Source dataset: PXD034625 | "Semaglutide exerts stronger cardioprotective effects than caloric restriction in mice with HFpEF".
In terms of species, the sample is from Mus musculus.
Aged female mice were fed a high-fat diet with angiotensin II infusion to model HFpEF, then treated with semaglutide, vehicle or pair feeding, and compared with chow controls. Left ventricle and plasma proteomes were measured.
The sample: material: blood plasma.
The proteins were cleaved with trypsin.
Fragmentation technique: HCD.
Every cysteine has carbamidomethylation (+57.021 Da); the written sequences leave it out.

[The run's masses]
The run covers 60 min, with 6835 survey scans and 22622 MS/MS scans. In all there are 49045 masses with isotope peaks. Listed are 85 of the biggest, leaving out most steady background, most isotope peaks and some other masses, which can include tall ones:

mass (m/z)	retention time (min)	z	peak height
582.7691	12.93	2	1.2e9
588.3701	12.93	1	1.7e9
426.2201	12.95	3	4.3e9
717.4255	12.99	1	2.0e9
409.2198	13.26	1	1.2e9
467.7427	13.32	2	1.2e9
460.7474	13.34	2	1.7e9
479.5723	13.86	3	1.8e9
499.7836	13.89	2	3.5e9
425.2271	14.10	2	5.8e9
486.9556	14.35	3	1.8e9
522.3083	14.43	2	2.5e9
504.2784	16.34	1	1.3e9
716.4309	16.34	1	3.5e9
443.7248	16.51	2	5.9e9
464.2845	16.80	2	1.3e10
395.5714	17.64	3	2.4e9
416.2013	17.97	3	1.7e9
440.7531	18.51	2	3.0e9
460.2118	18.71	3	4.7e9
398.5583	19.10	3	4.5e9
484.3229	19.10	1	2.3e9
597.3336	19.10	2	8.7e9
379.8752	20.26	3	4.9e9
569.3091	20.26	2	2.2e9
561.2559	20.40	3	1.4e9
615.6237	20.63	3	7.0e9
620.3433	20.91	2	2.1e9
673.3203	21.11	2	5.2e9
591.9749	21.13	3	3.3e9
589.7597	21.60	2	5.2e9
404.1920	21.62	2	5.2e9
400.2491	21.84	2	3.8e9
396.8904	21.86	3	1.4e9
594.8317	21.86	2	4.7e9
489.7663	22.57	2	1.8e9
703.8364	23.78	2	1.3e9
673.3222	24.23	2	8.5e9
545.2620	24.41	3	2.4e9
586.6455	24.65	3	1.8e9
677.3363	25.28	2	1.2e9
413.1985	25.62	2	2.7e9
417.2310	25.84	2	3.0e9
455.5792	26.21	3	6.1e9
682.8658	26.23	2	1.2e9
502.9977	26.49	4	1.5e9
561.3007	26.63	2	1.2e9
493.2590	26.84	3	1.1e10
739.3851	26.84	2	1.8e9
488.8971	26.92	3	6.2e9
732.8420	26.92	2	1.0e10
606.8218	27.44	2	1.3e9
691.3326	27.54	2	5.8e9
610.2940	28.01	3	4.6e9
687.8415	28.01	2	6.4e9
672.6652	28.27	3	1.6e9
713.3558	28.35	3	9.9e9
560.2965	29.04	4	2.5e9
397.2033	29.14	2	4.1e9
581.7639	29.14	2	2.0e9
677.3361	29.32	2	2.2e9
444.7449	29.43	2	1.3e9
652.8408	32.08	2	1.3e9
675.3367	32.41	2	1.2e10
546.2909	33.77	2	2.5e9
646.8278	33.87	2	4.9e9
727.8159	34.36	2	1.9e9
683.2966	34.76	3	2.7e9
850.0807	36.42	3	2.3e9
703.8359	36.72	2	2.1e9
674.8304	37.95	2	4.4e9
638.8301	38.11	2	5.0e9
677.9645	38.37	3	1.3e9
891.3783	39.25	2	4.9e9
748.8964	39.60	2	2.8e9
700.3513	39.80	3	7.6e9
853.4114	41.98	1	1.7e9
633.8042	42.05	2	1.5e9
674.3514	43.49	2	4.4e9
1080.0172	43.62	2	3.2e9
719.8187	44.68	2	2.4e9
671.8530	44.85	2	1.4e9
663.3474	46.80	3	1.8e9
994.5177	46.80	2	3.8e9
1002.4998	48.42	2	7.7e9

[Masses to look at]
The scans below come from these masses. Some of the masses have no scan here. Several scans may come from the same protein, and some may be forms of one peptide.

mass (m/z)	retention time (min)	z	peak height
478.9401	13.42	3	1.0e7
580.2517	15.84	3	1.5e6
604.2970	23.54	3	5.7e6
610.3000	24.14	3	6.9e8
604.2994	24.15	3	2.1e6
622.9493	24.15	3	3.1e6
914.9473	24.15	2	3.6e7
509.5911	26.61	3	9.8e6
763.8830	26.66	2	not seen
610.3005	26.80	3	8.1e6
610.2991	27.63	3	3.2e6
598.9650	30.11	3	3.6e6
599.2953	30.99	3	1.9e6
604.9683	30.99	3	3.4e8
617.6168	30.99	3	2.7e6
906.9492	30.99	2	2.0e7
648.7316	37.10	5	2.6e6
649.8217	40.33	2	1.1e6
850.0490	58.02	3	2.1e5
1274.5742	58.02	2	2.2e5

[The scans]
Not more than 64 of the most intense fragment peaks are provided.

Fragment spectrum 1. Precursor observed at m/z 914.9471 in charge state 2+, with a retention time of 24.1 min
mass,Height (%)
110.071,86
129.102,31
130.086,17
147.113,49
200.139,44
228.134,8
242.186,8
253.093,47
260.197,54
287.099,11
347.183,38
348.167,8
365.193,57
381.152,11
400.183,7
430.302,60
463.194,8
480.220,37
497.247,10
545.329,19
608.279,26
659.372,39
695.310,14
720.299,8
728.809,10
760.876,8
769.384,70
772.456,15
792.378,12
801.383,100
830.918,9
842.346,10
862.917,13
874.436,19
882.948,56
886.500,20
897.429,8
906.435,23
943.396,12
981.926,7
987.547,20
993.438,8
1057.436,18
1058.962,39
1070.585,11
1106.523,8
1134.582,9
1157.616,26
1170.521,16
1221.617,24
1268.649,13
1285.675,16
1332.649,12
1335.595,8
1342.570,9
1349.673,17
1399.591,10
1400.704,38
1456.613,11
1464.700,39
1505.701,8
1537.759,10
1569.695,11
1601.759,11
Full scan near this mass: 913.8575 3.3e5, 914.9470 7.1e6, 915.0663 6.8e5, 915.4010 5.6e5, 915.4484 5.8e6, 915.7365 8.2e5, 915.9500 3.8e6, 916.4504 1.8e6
Putative IDs:
* NIHDQSM(ox)TNINDGLLK (very strong, 99%)
From: Inter-alpha-trypsin inhibitor heavy chain H3 (Itih3, Q61704)
Assignments:
m/z 147.113: y1
m/z 260.197: y2
m/z 430.302: y4
m/z 545.329: y5
m/z 659.372: y6
m/z 772.456: y7
m/z 886.500: y8
m/z 987.547: y9
m/z 1134.582: y10
m/z 1221.617: y11
m/z 1349.673: y12
m/z 1464.700: y13
m/z 1601.759: y14
m/z 801.383: y14^2
m/z 228.134: b2
m/z 365.193: b3
m/z 480.220: b4
m/z 608.279: b5
m/z 695.310: b6
m/z 842.346: b7
m/z 943.396: b8
m/z 1057.436: b9
m/z 1170.521: b10
m/z 1399.591: b12
m/z 1456.613: b13
m/z 728.809: b13^2
m/z 1569.695: b14
m/z 129.102: y1-18
m/z 130.086: y1-17
m/z 242.186: y2-18
m/z 1070.585: y10-64
m/z 1157.616: y11-64
m/z 1285.675: y12-64
m/z 1332.649: y12-17
m/z 1400.704: y13-64
m/z 1537.759: y14-64
m/z 769.384: y14-64^2
m/z 792.378: y14-18^2
m/z 347.183: b3-18
m/z 348.167: b3-17
m/z 463.194: b4-17
m/z 993.438: b9-64
m/z 1106.523: b10-64
m/z 1335.595: b12-64
m/z 720.299: b13-17^2
m/z 1505.701: b14-64
m/z 200.139: a2
m/z 882.948: precursor-64^2
m/z 906.435: precursor-17^2
m/z 253.093: internal HD
m/z 287.099: internal NDG
m/z 381.152: internal HDQ
m/z 400.183: internal INDG
m/z 110.071: imm(H)

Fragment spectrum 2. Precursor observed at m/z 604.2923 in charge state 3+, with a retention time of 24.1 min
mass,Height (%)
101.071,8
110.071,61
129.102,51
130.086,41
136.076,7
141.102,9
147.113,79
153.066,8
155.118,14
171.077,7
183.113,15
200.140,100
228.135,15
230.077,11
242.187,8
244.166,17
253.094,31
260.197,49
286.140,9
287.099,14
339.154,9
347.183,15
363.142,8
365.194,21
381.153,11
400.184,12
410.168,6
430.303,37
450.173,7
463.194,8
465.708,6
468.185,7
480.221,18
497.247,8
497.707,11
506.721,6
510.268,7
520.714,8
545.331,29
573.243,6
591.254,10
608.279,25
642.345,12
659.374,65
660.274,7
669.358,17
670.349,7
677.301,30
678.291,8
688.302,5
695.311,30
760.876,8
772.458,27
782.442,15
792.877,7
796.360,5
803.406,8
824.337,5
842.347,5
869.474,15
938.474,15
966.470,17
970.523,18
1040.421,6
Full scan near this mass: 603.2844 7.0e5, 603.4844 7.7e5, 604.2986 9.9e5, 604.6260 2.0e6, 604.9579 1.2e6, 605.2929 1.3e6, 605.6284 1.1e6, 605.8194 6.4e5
Putative IDs: unidentified

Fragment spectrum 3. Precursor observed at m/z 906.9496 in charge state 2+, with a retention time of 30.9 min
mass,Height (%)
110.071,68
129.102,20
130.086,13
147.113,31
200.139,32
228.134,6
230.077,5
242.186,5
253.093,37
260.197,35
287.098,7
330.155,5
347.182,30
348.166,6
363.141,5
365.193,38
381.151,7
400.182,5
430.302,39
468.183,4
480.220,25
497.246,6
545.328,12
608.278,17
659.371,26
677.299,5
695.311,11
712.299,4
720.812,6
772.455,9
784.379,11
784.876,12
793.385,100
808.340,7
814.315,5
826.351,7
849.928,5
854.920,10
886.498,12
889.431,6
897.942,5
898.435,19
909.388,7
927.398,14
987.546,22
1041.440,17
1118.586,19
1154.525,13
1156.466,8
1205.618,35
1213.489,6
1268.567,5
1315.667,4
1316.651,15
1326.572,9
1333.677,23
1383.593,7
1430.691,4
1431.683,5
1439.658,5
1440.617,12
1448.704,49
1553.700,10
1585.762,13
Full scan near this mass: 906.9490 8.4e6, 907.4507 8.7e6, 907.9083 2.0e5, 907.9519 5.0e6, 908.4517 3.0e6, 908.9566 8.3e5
Relative to scan 1, the neutral mass is about 15.99 Da lighter. Recurring here: scan 1's y1, y2, y4, y5, y6, y7, y8 and y9. Moved by the same mass: scan 1's b7 to 826.351, b8 to 927.398, b9 to 1041.440, b10 to 1154.525, b12 to 1383.593.
Putative IDs:
* NIHDQSMTNINDGLLK (very strong, 99%)
From: Inter-alpha-trypsin inhibitor heavy chain H3 (Itih3, Q61704)
Assignments:
m/z 147.113: y1
m/z 260.197: y2
m/z 430.302: y4
m/z 545.328: y5
m/z 659.371: y6
m/z 772.455: y7
m/z 886.498: y8
m/z 987.546: y9
m/z 1118.586: y10
m/z 1205.618: y11
m/z 1333.677: y12
m/z 1448.704: y13
m/z 1585.762: y14
m/z 793.385: y14^2
m/z 849.928: y15^2
m/z 228.134: b2
m/z 365.193: b3
m/z 480.220: b4
m/z 608.278: b5
m/z 695.311: b6
m/z 826.351: b7
m/z 927.398: b8
m/z 1041.440: b9
m/z 1154.525: b10
m/z 1268.567: b11
m/z 1383.593: b12
m/z 1440.617: b13
m/z 720.812: b13^2
m/z 1553.700: b14
m/z 129.102: y1-18
m/z 130.086: y1-17
m/z 242.186: y2-18
m/z 1315.667: y12-18
m/z 1316.651: y12-17
m/z 1430.691: y13-18
m/z 1431.683: y13-17
m/z 784.379: y14-18^2
m/z 784.876: y14-17^2
m/z 347.182: b3-18
m/z 348.166: b3-17
m/z 677.299: b6-18
m/z 808.340: b7-18
m/z 909.388: b8-18
m/z 712.299: b13-17^2
m/z 200.139: a2
m/z 897.942: precursor-18^2
m/z 898.435: precursor-17^2
m/z 230.077: internal ND
m/z 253.093: internal HD
m/z 287.098: internal NDG
m/z 381.151: internal HDQ
m/z 400.182: internal INDG
m/z 468.183: internal HDQS
m/z 110.071: imm(H)

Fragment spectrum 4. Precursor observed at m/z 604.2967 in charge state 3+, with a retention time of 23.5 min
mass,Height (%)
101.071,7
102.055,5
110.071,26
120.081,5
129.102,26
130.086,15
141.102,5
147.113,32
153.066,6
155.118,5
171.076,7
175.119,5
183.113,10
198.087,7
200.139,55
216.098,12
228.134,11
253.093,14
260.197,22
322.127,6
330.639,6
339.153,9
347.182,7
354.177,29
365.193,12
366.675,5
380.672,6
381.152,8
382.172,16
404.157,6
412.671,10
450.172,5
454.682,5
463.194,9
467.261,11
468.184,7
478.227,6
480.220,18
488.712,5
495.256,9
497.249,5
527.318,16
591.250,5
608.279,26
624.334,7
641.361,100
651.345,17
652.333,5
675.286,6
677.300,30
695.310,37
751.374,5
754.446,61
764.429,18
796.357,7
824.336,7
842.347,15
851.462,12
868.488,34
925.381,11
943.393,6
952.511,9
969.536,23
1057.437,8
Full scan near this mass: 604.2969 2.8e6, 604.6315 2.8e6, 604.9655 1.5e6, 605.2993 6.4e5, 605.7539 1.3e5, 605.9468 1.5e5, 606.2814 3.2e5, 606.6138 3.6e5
Relative to scan 1, this peptide measures about 18.01 Da lighter. Shared peaks include scan 1's b4, b5, b6, b7, b8, b9, y1 and y2. Moved by the same mass: that scan's y5 to 527.318, y6 to 641.361, y7 to 754.446, y8 to 868.488, y9 to 969.536.
Putative IDs:
* NIHDQSM(ox)TNIND(-h2o)GLLK (strong, 85%)
* something unlisted (very weak, 15%)
From: Inter-alpha-trypsin inhibitor heavy chain H3 (Itih3, Q61704)
Assignments:
m/z 147.113: y1
m/z 260.197: y2
m/z 527.318: y5
m/z 641.361: y6
m/z 754.446: y7
m/z 868.488: y8
m/z 969.536: y9
m/z 228.134: b2
m/z 365.193: b3
m/z 480.220: b4
m/z 608.279: b5
m/z 695.310: b6
m/z 842.347: b7
m/z 943.393: b8
m/z 1057.437: b9
m/z 129.102: y1-18
m/z 130.086: y1-17
m/z 624.334: y6-17
m/z 851.462: y8-17
m/z 952.511: y9-17
m/z 347.182: b3-18
m/z 463.194: b4-17
m/z 591.250: b5-17
m/z 677.300: b6-18
m/z 339.153: b6-18^2
m/z 824.336: b7-18
m/z 412.671: b7-18^2
m/z 925.381: b8-18
m/z 200.139: a2
m/z 198.087: internal QS-18
m/z 216.098: internal QS
m/z 253.093: internal HD
m/z 381.152: internal HDQ
m/z 382.172: internal IND(-h2o)G
m/z 468.184: internal HDQS
m/z 101.071: imm(Q)
m/z 110.071: imm(H)

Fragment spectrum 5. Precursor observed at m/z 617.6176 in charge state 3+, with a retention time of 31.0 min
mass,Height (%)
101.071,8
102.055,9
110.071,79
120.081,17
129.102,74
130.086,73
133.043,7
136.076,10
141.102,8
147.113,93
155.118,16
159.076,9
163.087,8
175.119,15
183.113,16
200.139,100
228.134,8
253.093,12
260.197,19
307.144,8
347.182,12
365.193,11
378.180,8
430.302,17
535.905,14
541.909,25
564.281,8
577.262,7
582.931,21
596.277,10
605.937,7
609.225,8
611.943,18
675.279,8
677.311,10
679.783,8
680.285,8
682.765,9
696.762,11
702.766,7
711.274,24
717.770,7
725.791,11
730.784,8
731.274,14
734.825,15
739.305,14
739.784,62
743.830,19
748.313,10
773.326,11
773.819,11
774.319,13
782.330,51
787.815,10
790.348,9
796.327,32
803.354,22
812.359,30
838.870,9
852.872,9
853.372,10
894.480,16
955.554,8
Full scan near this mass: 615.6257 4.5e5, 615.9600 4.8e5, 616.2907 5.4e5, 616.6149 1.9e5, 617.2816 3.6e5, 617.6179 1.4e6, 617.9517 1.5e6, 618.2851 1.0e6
Putative IDs:
* NIHDQSMTNINDGLLK with a calcium ion in place of two protons (+37.947 Da) (unlocalised) (weak, 40%)
* something unlisted (weak, 60%)
From: Inter-alpha-trypsin inhibitor heavy chain H3 (Itih3, Q61704), if the peptide is right
Assignments:
m/z 147.113: y1
m/z 260.197: y2
m/z 430.302: y4
m/z 743.830: y13^2
m/z 812.359: y14^2
m/z 541.909: y14^3
m/z 228.134: b2
m/z 365.193: b3
m/z 711.274: b12^2
m/z 739.784: b13^2
m/z 796.327: b14^2
m/z 852.872: b15^2
m/z 129.102: y1-18
m/z 130.086: y1-17
m/z 734.825: y13-18^2
m/z 803.354: y14-18^2
m/z 347.182: b3-18
m/z 702.766: b12-17^2
m/z 730.784: b13-18^2
m/z 731.274: b13-17^2
m/z 787.815: b14-17^2
m/z 200.139: a2
m/z 611.943: precursor-17^3
m/z 253.093: internal HD
m/z 101.071: imm(Q)
m/z 110.071: imm(H)
m/z 853.372: b15^2 iso1

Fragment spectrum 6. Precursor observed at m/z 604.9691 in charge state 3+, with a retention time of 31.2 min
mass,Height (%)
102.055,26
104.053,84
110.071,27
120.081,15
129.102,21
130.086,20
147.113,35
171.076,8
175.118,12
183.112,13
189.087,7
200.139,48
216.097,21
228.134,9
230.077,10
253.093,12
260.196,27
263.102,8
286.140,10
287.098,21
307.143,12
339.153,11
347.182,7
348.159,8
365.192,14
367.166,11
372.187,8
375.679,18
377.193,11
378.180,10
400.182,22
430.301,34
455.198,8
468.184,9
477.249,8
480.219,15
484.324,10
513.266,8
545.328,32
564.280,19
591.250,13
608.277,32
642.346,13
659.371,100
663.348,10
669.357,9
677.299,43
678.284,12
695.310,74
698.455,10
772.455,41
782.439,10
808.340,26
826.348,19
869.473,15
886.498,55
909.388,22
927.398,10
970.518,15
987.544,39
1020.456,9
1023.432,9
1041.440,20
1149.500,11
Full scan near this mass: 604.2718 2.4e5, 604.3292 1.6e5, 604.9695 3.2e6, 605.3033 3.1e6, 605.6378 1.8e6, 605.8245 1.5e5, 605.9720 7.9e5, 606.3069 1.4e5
Same neutral mass as scan 3, in a different charge state and at about the same time. Shared peaks include that scan's y1, y2, y4, y5, y6, y7, y8 and y9.
Putative IDs:
* NIHDQSMTNINDGLLK (very strong, 99%)
From: Inter-alpha-trypsin inhibitor heavy chain H3 (Itih3, Q61704)
Assignments:
m/z 147.113: y1
m/z 260.196: y2
m/z 430.301: y4
m/z 545.328: y5
m/z 659.371: y6
m/z 772.455: y7
m/z 886.498: y8
m/z 987.544: y9
m/z 228.134: b2
m/z 365.192: b3
m/z 480.219: b4
m/z 608.277: b5
m/z 695.310: b6
m/z 348.159: b6^2
m/z 826.348: b7
m/z 927.398: b8
m/z 1041.440: b9
m/z 129.102: y1-18
m/z 130.086: y1-17
m/z 642.346: y6-17
m/z 869.473: y8-17
m/z 970.518: y9-17
m/z 347.182: b3-18
m/z 591.250: b5-17
m/z 677.299: b6-18
m/z 678.284: b6-17
m/z 339.153: b6-18^2
m/z 808.340: b7-18
m/z 909.388: b8-18
m/z 455.198: b8-18^2
m/z 1023.432: b9-18
m/z 200.139: a2
m/z 216.097: internal QS
m/z 230.077: internal ND
m/z 253.093: internal HD
m/z 286.140: internal DGL
m/z 287.098: internal NDG
m/z 400.182: internal INDG
m/z 468.184: internal HDQS
m/z 104.053: imm(M)
m/z 110.071: imm(H)

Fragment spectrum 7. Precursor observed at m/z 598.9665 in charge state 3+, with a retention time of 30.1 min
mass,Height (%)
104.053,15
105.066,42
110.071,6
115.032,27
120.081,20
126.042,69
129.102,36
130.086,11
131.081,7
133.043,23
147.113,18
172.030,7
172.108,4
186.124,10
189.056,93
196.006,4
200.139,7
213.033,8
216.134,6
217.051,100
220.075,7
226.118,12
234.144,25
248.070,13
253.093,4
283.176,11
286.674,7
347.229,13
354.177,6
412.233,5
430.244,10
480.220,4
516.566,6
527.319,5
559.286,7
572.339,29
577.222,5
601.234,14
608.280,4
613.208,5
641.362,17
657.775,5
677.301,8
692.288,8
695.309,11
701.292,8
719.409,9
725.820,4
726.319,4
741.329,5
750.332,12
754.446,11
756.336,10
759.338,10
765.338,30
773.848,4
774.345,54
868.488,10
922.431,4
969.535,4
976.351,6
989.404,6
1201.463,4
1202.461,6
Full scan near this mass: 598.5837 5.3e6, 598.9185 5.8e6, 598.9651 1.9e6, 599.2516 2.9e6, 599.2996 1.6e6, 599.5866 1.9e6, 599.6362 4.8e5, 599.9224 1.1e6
Putative IDs:
* NIHDQSMTNIND(-h2o)GLLK (very weak, 35%)
* something unlisted (moderate, 65%)
From: Inter-alpha-trypsin inhibitor heavy chain H3 (Itih3, Q61704), if the peptide is right
Assignments:
m/z 147.113: y1
m/z 527.319: y5
m/z 641.362: y6
m/z 754.446: y7
m/z 868.488: y8
m/z 969.535: y9
m/z 480.220: b4
m/z 608.280: b5
m/z 695.309: b6
m/z 129.102: y1-18
m/z 130.086: y1-17
m/z 677.301: b6-18
m/z 759.338: b14-18^2
m/z 200.139: a2
m/z 104.053: imm(M)
m/z 110.071: imm(H)

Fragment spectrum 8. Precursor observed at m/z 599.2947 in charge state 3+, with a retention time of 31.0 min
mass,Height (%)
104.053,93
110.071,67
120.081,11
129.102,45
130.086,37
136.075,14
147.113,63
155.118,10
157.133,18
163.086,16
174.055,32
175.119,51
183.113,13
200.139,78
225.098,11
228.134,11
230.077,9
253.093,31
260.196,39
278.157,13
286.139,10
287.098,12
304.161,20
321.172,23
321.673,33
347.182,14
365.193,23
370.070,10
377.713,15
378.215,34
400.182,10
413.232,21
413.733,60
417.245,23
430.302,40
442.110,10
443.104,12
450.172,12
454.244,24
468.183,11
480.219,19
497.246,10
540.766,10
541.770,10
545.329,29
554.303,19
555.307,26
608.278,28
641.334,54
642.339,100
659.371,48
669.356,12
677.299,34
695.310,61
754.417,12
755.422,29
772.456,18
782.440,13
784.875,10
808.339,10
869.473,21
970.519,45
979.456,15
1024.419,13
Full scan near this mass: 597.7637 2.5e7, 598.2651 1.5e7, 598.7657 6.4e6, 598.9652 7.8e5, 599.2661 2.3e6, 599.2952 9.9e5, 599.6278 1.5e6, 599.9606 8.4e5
Putative IDs: unassigned

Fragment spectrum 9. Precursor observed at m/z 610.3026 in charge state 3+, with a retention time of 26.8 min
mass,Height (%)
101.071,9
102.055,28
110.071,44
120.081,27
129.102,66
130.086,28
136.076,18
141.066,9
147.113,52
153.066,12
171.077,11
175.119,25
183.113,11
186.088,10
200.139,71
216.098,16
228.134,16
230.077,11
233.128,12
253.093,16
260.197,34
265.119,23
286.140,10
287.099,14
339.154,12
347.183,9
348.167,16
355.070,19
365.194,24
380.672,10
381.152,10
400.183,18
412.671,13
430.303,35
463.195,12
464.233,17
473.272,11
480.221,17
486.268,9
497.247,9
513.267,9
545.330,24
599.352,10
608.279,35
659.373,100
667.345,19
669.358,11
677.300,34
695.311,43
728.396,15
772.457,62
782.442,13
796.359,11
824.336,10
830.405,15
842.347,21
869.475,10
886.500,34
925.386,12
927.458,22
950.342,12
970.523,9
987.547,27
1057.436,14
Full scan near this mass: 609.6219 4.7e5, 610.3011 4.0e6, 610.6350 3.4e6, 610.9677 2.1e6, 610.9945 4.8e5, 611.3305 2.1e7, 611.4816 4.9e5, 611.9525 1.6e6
Same neutral mass as scan 1, at another charge, but 3 min later. Recurring here: that scan's y1, y2, y4, y5, y6, y7, y8 and y9.
Putative IDs:
* NIHDQSM(ox)TNINDGLLK (very strong, 99%)
From: Inter-alpha-trypsin inhibitor heavy chain H3 (Itih3, Q61704)
Assignments:
m/z 147.113: y1
m/z 260.197: y2
m/z 430.303: y4
m/z 545.330: y5
m/z 659.373: y6
m/z 772.457: y7
m/z 886.500: y8
m/z 987.547: y9
m/z 228.134: b2
m/z 365.194: b3
m/z 480.221: b4
m/z 608.279: b5
m/z 695.311: b6
m/z 842.347: b7
m/z 1057.436: b9
m/z 129.102: y1-18
m/z 130.086: y1-17
m/z 869.475: y8-17
m/z 970.523: y9-17
m/z 347.183: b3-18
m/z 348.167: b3-17
m/z 463.195: b4-17
m/z 677.300: b6-18
m/z 339.154: b6-18^2
m/z 824.336: b7-18
m/z 412.671: b7-18^2
m/z 925.386: b8-18
m/z 200.139: a2
m/z 216.098: internal QS
m/z 230.077: internal ND
m/z 253.093: internal HD
m/z 286.140: internal DGL
m/z 287.099: internal NDG
m/z 381.152: internal HDQ
m/z 400.183: internal INDG
m/z 101.071: imm(Q)
m/z 110.071: imm(H)

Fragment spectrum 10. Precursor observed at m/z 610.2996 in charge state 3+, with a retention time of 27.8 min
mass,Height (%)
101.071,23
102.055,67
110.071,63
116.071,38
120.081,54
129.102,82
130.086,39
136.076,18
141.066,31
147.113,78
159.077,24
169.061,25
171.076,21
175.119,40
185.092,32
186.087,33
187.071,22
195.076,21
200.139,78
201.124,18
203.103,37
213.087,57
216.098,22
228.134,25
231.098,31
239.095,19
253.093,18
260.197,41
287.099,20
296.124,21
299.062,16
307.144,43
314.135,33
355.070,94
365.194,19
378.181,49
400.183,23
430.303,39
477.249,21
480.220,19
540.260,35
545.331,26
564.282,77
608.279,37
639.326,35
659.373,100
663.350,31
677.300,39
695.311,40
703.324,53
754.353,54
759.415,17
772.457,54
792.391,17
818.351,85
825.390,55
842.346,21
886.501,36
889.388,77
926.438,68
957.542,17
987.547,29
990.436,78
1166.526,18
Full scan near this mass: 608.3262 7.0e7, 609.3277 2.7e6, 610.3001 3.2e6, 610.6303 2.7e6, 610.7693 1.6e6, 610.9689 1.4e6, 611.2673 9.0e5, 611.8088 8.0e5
Putative IDs: no peptide assigned

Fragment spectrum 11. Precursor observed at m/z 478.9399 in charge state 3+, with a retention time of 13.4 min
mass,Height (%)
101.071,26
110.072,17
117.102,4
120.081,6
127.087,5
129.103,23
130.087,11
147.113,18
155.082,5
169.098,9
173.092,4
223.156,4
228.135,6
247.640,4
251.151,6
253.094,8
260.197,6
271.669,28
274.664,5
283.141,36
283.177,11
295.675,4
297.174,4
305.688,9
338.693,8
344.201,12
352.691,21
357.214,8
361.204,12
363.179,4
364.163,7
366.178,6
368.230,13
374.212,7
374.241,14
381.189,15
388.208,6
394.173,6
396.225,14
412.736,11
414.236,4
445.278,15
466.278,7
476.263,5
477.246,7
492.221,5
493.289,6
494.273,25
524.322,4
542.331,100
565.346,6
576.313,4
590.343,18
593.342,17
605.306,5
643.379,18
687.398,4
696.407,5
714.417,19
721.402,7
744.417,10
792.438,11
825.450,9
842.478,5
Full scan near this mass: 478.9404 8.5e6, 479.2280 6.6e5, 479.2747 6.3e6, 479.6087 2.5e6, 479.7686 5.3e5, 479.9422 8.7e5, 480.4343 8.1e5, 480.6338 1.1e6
Putative IDs:
* KDHLVQATPANLK (very strong, 99%)
From: Inter-alpha-trypsin inhibitor heavy chain H3 (Itih3, Q61704)
Assignments:
m/z 147.113: y1
m/z 260.197: y2
m/z 374.241: y3
m/z 445.278: y4
m/z 542.331: y5
m/z 271.669: y5^2
m/z 643.379: y6
m/z 714.417: y7
m/z 842.478: y8
m/z 381.189: b3
m/z 494.273: b4
m/z 247.640: b4^2
m/z 593.342: b5
m/z 297.174: b5^2
m/z 721.402: b6
m/z 361.204: b6^2
m/z 792.438: b7
m/z 129.103: y1-18
m/z 130.087: y1-17
m/z 357.214: y3-17
m/z 696.407: y7-18
m/z 825.450: y8-17
m/z 412.736: y8-18^2
m/z 363.179: b3-18
m/z 364.163: b3-17
m/z 476.263: b4-18
m/z 477.246: b4-17
m/z 576.313: b5-17
m/z 352.691: b6-17^2
m/z 388.208: b7-17^2
m/z 466.278: a4
m/z 565.346: a5
m/z 155.082: internal AT-18
m/z 169.098: internal PA
m/z 173.092: internal AT
m/z 223.156: internal HL-28
m/z 228.135: internal VQ
m/z 251.151: internal HL
m/z 253.094: internal DH
m/z 283.141: internal PAN
m/z 366.178: internal DHL
m/z 396.225: internal PANL
m/z 101.071: imm(Q)
m/z 110.072: imm(H)

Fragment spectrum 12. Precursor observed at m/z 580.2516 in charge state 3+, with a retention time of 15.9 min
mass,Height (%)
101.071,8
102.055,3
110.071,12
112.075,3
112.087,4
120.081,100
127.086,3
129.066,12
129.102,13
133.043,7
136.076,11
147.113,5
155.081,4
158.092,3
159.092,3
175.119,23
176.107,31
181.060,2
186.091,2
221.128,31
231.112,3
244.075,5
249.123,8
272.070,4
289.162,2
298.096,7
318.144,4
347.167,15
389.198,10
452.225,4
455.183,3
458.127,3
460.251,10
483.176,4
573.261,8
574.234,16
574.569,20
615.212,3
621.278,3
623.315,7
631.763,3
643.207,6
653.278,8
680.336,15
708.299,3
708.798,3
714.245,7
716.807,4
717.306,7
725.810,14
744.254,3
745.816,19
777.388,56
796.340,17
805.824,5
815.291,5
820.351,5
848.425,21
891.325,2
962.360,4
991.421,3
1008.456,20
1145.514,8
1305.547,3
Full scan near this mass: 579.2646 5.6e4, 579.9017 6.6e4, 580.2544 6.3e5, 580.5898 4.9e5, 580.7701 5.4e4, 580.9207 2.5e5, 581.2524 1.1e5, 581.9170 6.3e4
Putative IDs:
* FTGQCHCAPGYIGDR (very strong, 99%)
From: Platelet endothelial aggregation receptor 1 (Pear1, Q8VIK5)
Assignments:
m/z 175.119: y1
m/z 347.167: y3
m/z 460.251: y4
m/z 623.315: y5
m/z 680.336: y6
m/z 777.388: y7
m/z 389.198: y7^2
m/z 848.425: y8
m/z 1008.456: y9
m/z 1145.514: y10
m/z 573.261: y10^2
m/z 1305.547: y11
m/z 653.278: y11^2
m/z 717.306: y12^2
m/z 745.816: y13^2
m/z 796.340: y14^2
m/z 249.123: b2
m/z 891.325: b7
m/z 962.360: b8
m/z 158.092: y1-17
m/z 991.421: y9-17
m/z 708.299: y12-18^2
m/z 708.798: y12-17^2
m/z 231.112: b2-18
m/z 221.128: a2
m/z 127.086: internal PG-28
m/z 155.081: internal PG
m/z 298.096: internal CH
m/z 318.144: internal PGY
m/z 458.127: internal CHC
m/z 483.176: internal GQCH
m/z 101.071: imm(Q)
m/z 110.071: imm(H)
m/z 112.087: imm(R-17)
m/z 120.081: imm(F)
m/z 133.043: imm(C(cam))
m/z 136.076: imm(Y)

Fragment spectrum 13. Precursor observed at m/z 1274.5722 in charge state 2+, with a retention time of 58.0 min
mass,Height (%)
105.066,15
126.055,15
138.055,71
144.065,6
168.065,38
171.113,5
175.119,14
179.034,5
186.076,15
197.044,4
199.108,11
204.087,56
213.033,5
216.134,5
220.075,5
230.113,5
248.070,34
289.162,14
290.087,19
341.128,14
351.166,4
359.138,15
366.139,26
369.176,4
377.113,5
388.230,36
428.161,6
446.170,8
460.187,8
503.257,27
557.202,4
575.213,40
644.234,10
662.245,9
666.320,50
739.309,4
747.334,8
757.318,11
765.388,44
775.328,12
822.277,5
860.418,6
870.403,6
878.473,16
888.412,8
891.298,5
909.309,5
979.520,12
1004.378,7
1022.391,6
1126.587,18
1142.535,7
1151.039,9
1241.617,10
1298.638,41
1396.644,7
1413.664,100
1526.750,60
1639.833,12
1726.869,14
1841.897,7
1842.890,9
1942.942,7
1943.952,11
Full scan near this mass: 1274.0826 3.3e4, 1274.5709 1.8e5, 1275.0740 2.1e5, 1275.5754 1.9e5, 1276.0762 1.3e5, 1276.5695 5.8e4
Putative IDs:
* SCPTCTDSLLN(deam)GDFTIVYDVNR (very strong, 99%)
From: Inter-alpha-trypsin inhibitor heavy chain H3 (Itih3, Q61704)
Assignments:
m/z 175.119: y1
m/z 289.162: y2
m/z 388.230: y3
m/z 503.257: y4
m/z 666.320: y5
m/z 765.388: y6
m/z 878.473: y7
m/z 979.520: y8
m/z 1126.587: y9
m/z 1241.617: y10
m/z 1298.638: y11
m/z 1413.664: y12
m/z 1526.750: y13
m/z 1639.833: y14
m/z 1726.869: y15
m/z 1841.897: y16
m/z 1942.942: y17
m/z 1151.039: y20^2
m/z 248.070: b2
m/z 446.170: b4
m/z 822.277: b7
m/z 909.309: b8
m/z 1022.391: b9
m/z 1396.644: y12-17
m/z 1142.535: y20-17^2
m/z 428.161: b4-18
m/z 891.298: b8-18
m/z 1004.378: b9-18
m/z 220.075: a2
m/z 171.113: internal PT-28
m/z 199.108: internal PT
m/z 341.128: internal CPT-18
m/z 359.138: internal CPT
m/z 377.113: internal CTD
m/z 460.187: internal PTCT
m/z 575.213: internal PTCTD
m/z 662.245: internal PTCTDS
m/z 1842.890: y16 iso1
m/z 1943.952: y17 iso1

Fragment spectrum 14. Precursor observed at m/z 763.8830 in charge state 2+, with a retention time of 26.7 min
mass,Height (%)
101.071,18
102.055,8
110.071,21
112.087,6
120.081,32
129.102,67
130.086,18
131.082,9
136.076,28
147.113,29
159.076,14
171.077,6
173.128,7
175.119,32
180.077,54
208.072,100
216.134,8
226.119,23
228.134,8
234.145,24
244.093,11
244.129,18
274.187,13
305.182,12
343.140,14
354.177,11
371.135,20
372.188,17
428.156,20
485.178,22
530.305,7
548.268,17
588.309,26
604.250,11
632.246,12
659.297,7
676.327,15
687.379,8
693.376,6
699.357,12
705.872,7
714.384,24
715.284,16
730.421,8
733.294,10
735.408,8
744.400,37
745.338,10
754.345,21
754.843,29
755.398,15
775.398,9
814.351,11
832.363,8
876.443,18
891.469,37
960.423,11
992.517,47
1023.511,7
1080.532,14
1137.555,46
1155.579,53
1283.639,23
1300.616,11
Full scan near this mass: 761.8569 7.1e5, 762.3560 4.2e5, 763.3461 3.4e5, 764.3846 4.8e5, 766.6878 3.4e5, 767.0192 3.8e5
Putative IDs:
* DKQYTFGVGGAEVR (very strong, 99%)
From: C-reactive protein (Crp, P14847)
Assignments:
m/z 175.119: y1
m/z 274.187: y2
m/z 588.309: y6
m/z 687.379: y7
m/z 744.400: y8
m/z 891.469: y9
m/z 992.517: y10
m/z 1155.579: y11
m/z 1283.639: y12
m/z 244.129: b2
m/z 372.188: b3
m/z 226.119: b2-18
m/z 354.177: b3-18
m/z 216.134: a2
m/z 101.071: imm(Q)
m/z 102.055: imm(E)
m/z 112.087: imm(R-17)
m/z 120.081: imm(F)
m/z 136.076: imm(Y)

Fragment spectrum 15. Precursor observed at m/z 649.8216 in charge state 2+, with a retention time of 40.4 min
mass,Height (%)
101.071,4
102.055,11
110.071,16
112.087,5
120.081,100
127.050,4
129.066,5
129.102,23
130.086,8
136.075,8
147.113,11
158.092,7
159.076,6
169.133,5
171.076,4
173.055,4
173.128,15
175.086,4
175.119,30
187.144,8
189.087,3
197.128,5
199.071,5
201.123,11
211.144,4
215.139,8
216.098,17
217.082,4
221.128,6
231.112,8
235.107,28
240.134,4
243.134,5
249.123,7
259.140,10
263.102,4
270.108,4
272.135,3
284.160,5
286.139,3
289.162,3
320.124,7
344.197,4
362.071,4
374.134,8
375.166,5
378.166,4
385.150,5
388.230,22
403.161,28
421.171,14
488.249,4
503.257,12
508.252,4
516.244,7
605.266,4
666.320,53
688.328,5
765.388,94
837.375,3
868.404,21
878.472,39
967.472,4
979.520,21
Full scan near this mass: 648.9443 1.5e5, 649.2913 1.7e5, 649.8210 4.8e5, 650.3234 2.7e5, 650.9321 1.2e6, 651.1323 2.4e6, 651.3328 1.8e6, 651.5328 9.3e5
Against scan 13, the neutral mass is about 1249.50 Da lighter. Shared peaks include that scan's y1, y2, y3, y4, y5, y6, y7 and y8.
Putative IDs:
* GDFTIVYDVNR (very strong, 99%)
From: Inter-alpha-trypsin inhibitor heavy chain H3 (Itih3, Q61704)
Assignments:
m/z 175.119: y1
m/z 289.162: y2
m/z 388.230: y3
m/z 503.257: y4
m/z 666.320: y5
m/z 765.388: y6
m/z 878.472: y7
m/z 979.520: y8
m/z 173.055: b2
m/z 320.124: b3
m/z 421.171: b4
m/z 158.092: y1-17
m/z 272.135: y2-17
m/z 403.161: b4-18
m/z 516.244: b5-18
m/z 187.144: internal TI-28
m/z 197.128: internal TI-18
m/z 215.139: internal TI
m/z 221.128: internal FT-28
m/z 231.112: internal FT-18
m/z 235.107: internal DF-28
m/z 249.123: internal FT
m/z 263.102: internal DF
m/z 378.166: internal VYD
m/z 112.087: imm(R-17)
m/z 120.081: imm(F)
m/z 136.075: imm(Y)

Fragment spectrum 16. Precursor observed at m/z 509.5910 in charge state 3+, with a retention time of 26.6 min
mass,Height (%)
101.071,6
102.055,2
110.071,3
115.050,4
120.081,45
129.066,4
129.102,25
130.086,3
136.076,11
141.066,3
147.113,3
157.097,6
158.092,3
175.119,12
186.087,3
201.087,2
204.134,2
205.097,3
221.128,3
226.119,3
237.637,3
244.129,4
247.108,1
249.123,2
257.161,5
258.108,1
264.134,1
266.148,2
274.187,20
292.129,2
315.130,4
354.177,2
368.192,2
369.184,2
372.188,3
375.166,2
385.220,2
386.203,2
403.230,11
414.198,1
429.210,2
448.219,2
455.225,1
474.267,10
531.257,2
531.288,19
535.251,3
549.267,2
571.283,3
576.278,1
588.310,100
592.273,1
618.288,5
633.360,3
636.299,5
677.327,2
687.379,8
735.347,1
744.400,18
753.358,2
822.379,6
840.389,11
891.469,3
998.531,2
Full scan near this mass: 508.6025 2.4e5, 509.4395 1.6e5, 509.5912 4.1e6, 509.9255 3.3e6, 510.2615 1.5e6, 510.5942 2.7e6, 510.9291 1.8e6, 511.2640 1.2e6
Same neutral mass as scan 14, at another charge and at about the same time. Shared peaks include scan 14's b2, b3, y1, y2, y6, y7, y8 and y9.
Putative IDs:
* DKQYTFGVGGAEVR (very strong, 99%)
From: C-reactive protein (Crp, P14847)
Assignments:
m/z 175.119: y1
m/z 274.187: y2
m/z 403.230: y3
m/z 474.267: y4
m/z 237.637: y4^2
m/z 531.288: y5
m/z 266.148: y5^2
m/z 588.310: y6
m/z 687.379: y7
m/z 744.400: y8
m/z 891.469: y9
m/z 244.129: b2
m/z 372.188: b3
m/z 535.251: b4
m/z 636.299: b5
m/z 840.389: b7
m/z 158.092: y1-17
m/z 257.161: y2-17
m/z 385.220: y3-18
m/z 386.203: y3-17
m/z 571.283: y6-17
m/z 226.119: b2-18
m/z 354.177: b3-18
m/z 618.288: b5-18
m/z 822.379: b7-18
m/z 115.050: internal GG
m/z 129.066: internal GA
m/z 129.102: internal GV-28
m/z 157.097: internal GV
m/z 186.087: internal GGA
m/z 201.087: internal AE
m/z 205.097: internal FG
m/z 221.128: internal TF-28
m/z 249.123: internal TF
m/z 258.108: internal GAE
m/z 264.134: internal QY-28
m/z 292.129: internal QY
m/z 315.130: internal GGAE
m/z 101.071: imm(Q)
m/z 102.055: imm(E)
m/z 120.081: imm(F)
m/z 136.076: imm(Y)

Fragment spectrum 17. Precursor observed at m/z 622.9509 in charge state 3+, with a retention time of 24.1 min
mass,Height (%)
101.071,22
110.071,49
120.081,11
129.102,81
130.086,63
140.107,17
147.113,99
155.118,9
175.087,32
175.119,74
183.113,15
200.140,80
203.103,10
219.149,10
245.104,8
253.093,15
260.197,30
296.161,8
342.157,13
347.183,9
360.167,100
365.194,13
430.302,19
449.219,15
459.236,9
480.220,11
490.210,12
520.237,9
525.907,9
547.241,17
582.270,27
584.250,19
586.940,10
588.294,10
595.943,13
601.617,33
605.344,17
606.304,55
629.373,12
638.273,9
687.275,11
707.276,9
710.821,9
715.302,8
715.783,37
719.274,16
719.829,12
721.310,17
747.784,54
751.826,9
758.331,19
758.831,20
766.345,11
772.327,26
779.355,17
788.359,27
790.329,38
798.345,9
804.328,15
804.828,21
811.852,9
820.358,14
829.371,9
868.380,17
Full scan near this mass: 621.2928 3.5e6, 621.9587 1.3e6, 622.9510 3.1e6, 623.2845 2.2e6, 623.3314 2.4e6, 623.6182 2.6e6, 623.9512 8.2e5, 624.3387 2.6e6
Putative IDs:
* NIHDQSM(ox)TNINDGLLK and a potassium ion in place of a proton (+37.956 Da), position not fixed by the fragments (weak, 40%)
* something unlisted (weak, 60%)
From: Inter-alpha-trypsin inhibitor heavy chain H3 (Itih3, Q61704), if the peptide is right
Assignments:
m/z 147.113: y1
m/z 260.197: y2
m/z 430.302: y4
m/z 751.826: y13^2
m/z 820.358: y14^2
m/z 547.241: y14^3
m/z 365.194: b3
m/z 480.220: b4
m/z 719.274: b12^2
m/z 747.784: b13^2
m/z 804.328: b14^2
m/z 129.102: y1-18
m/z 130.086: y1-17
m/z 719.829: y13-64^2
m/z 788.359: y14-64^2
m/z 811.852: y14-17^2
m/z 868.380: y15-17^2
m/z 347.183: b3-18
m/z 200.140: a2
m/z 601.617: precursor-64^3
m/z 101.071: imm(Q)
m/z 110.071: imm(H)
m/z 804.828: b14^2 iso1

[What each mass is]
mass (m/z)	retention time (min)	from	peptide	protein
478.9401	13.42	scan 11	KDHLVQATPANLK	Itih3
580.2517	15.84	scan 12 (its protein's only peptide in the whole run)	FTGQCHCAPGYIGDR	Pear1 (rests on one peptide)
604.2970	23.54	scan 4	NIHDQSM(ox)TNIND(-h2o)GLLK	Itih3
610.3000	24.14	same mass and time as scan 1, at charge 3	NIHDQSM(ox)TNINDGLLK	Itih3
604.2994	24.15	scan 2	unknown	-
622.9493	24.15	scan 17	NIHDQSM(ox)TNINDGLLK with a potassium ion in place of a proton (+37.956 Da); the site is not settled (only a guess)	Itih3, if the peptide is right
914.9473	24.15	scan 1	NIHDQSM(ox)TNINDGLLK	Itih3
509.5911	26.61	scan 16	DKQYTFGVGGAEVR	Crp
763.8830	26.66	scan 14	DKQYTFGVGGAEVR	Crp
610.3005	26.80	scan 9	NIHDQSM(ox)TNINDGLLK	Itih3
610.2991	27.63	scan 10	unknown	-
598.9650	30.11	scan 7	NIHDQSMTNIND(-h2o)GLLK (only a guess)	Itih3, if the peptide is right
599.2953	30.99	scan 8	unknown	-
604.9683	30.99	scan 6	NIHDQSMTNINDGLLK	Itih3
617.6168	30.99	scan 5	NIHDQSMTNINDGLLK with a calcium ion in place of two protons (+37.947 Da) (unlocalised) (only a guess)	Itih3, if the peptide is right
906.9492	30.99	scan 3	NIHDQSMTNINDGLLK	Itih3
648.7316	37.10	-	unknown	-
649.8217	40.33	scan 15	GDFTIVYDVNR	Itih3
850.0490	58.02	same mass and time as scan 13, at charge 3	SCPTCTDSLLN(deam)GDFTIVYDVNR	Itih3
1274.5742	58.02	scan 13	SCPTCTDSLLN(deam)GDFTIVYDVNR	Itih3

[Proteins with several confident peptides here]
- Scans 1, 3, 4, 6, 9, 11, 13 and 15: 4 peptides of Inter-alpha-trypsin inhibitor heavy chain H3 (Itih3, Q61704). These scans cover residues 235-256, 333-345 and 353-368 of its 889 residues. Scans 5, 7 and 17 may belong here too.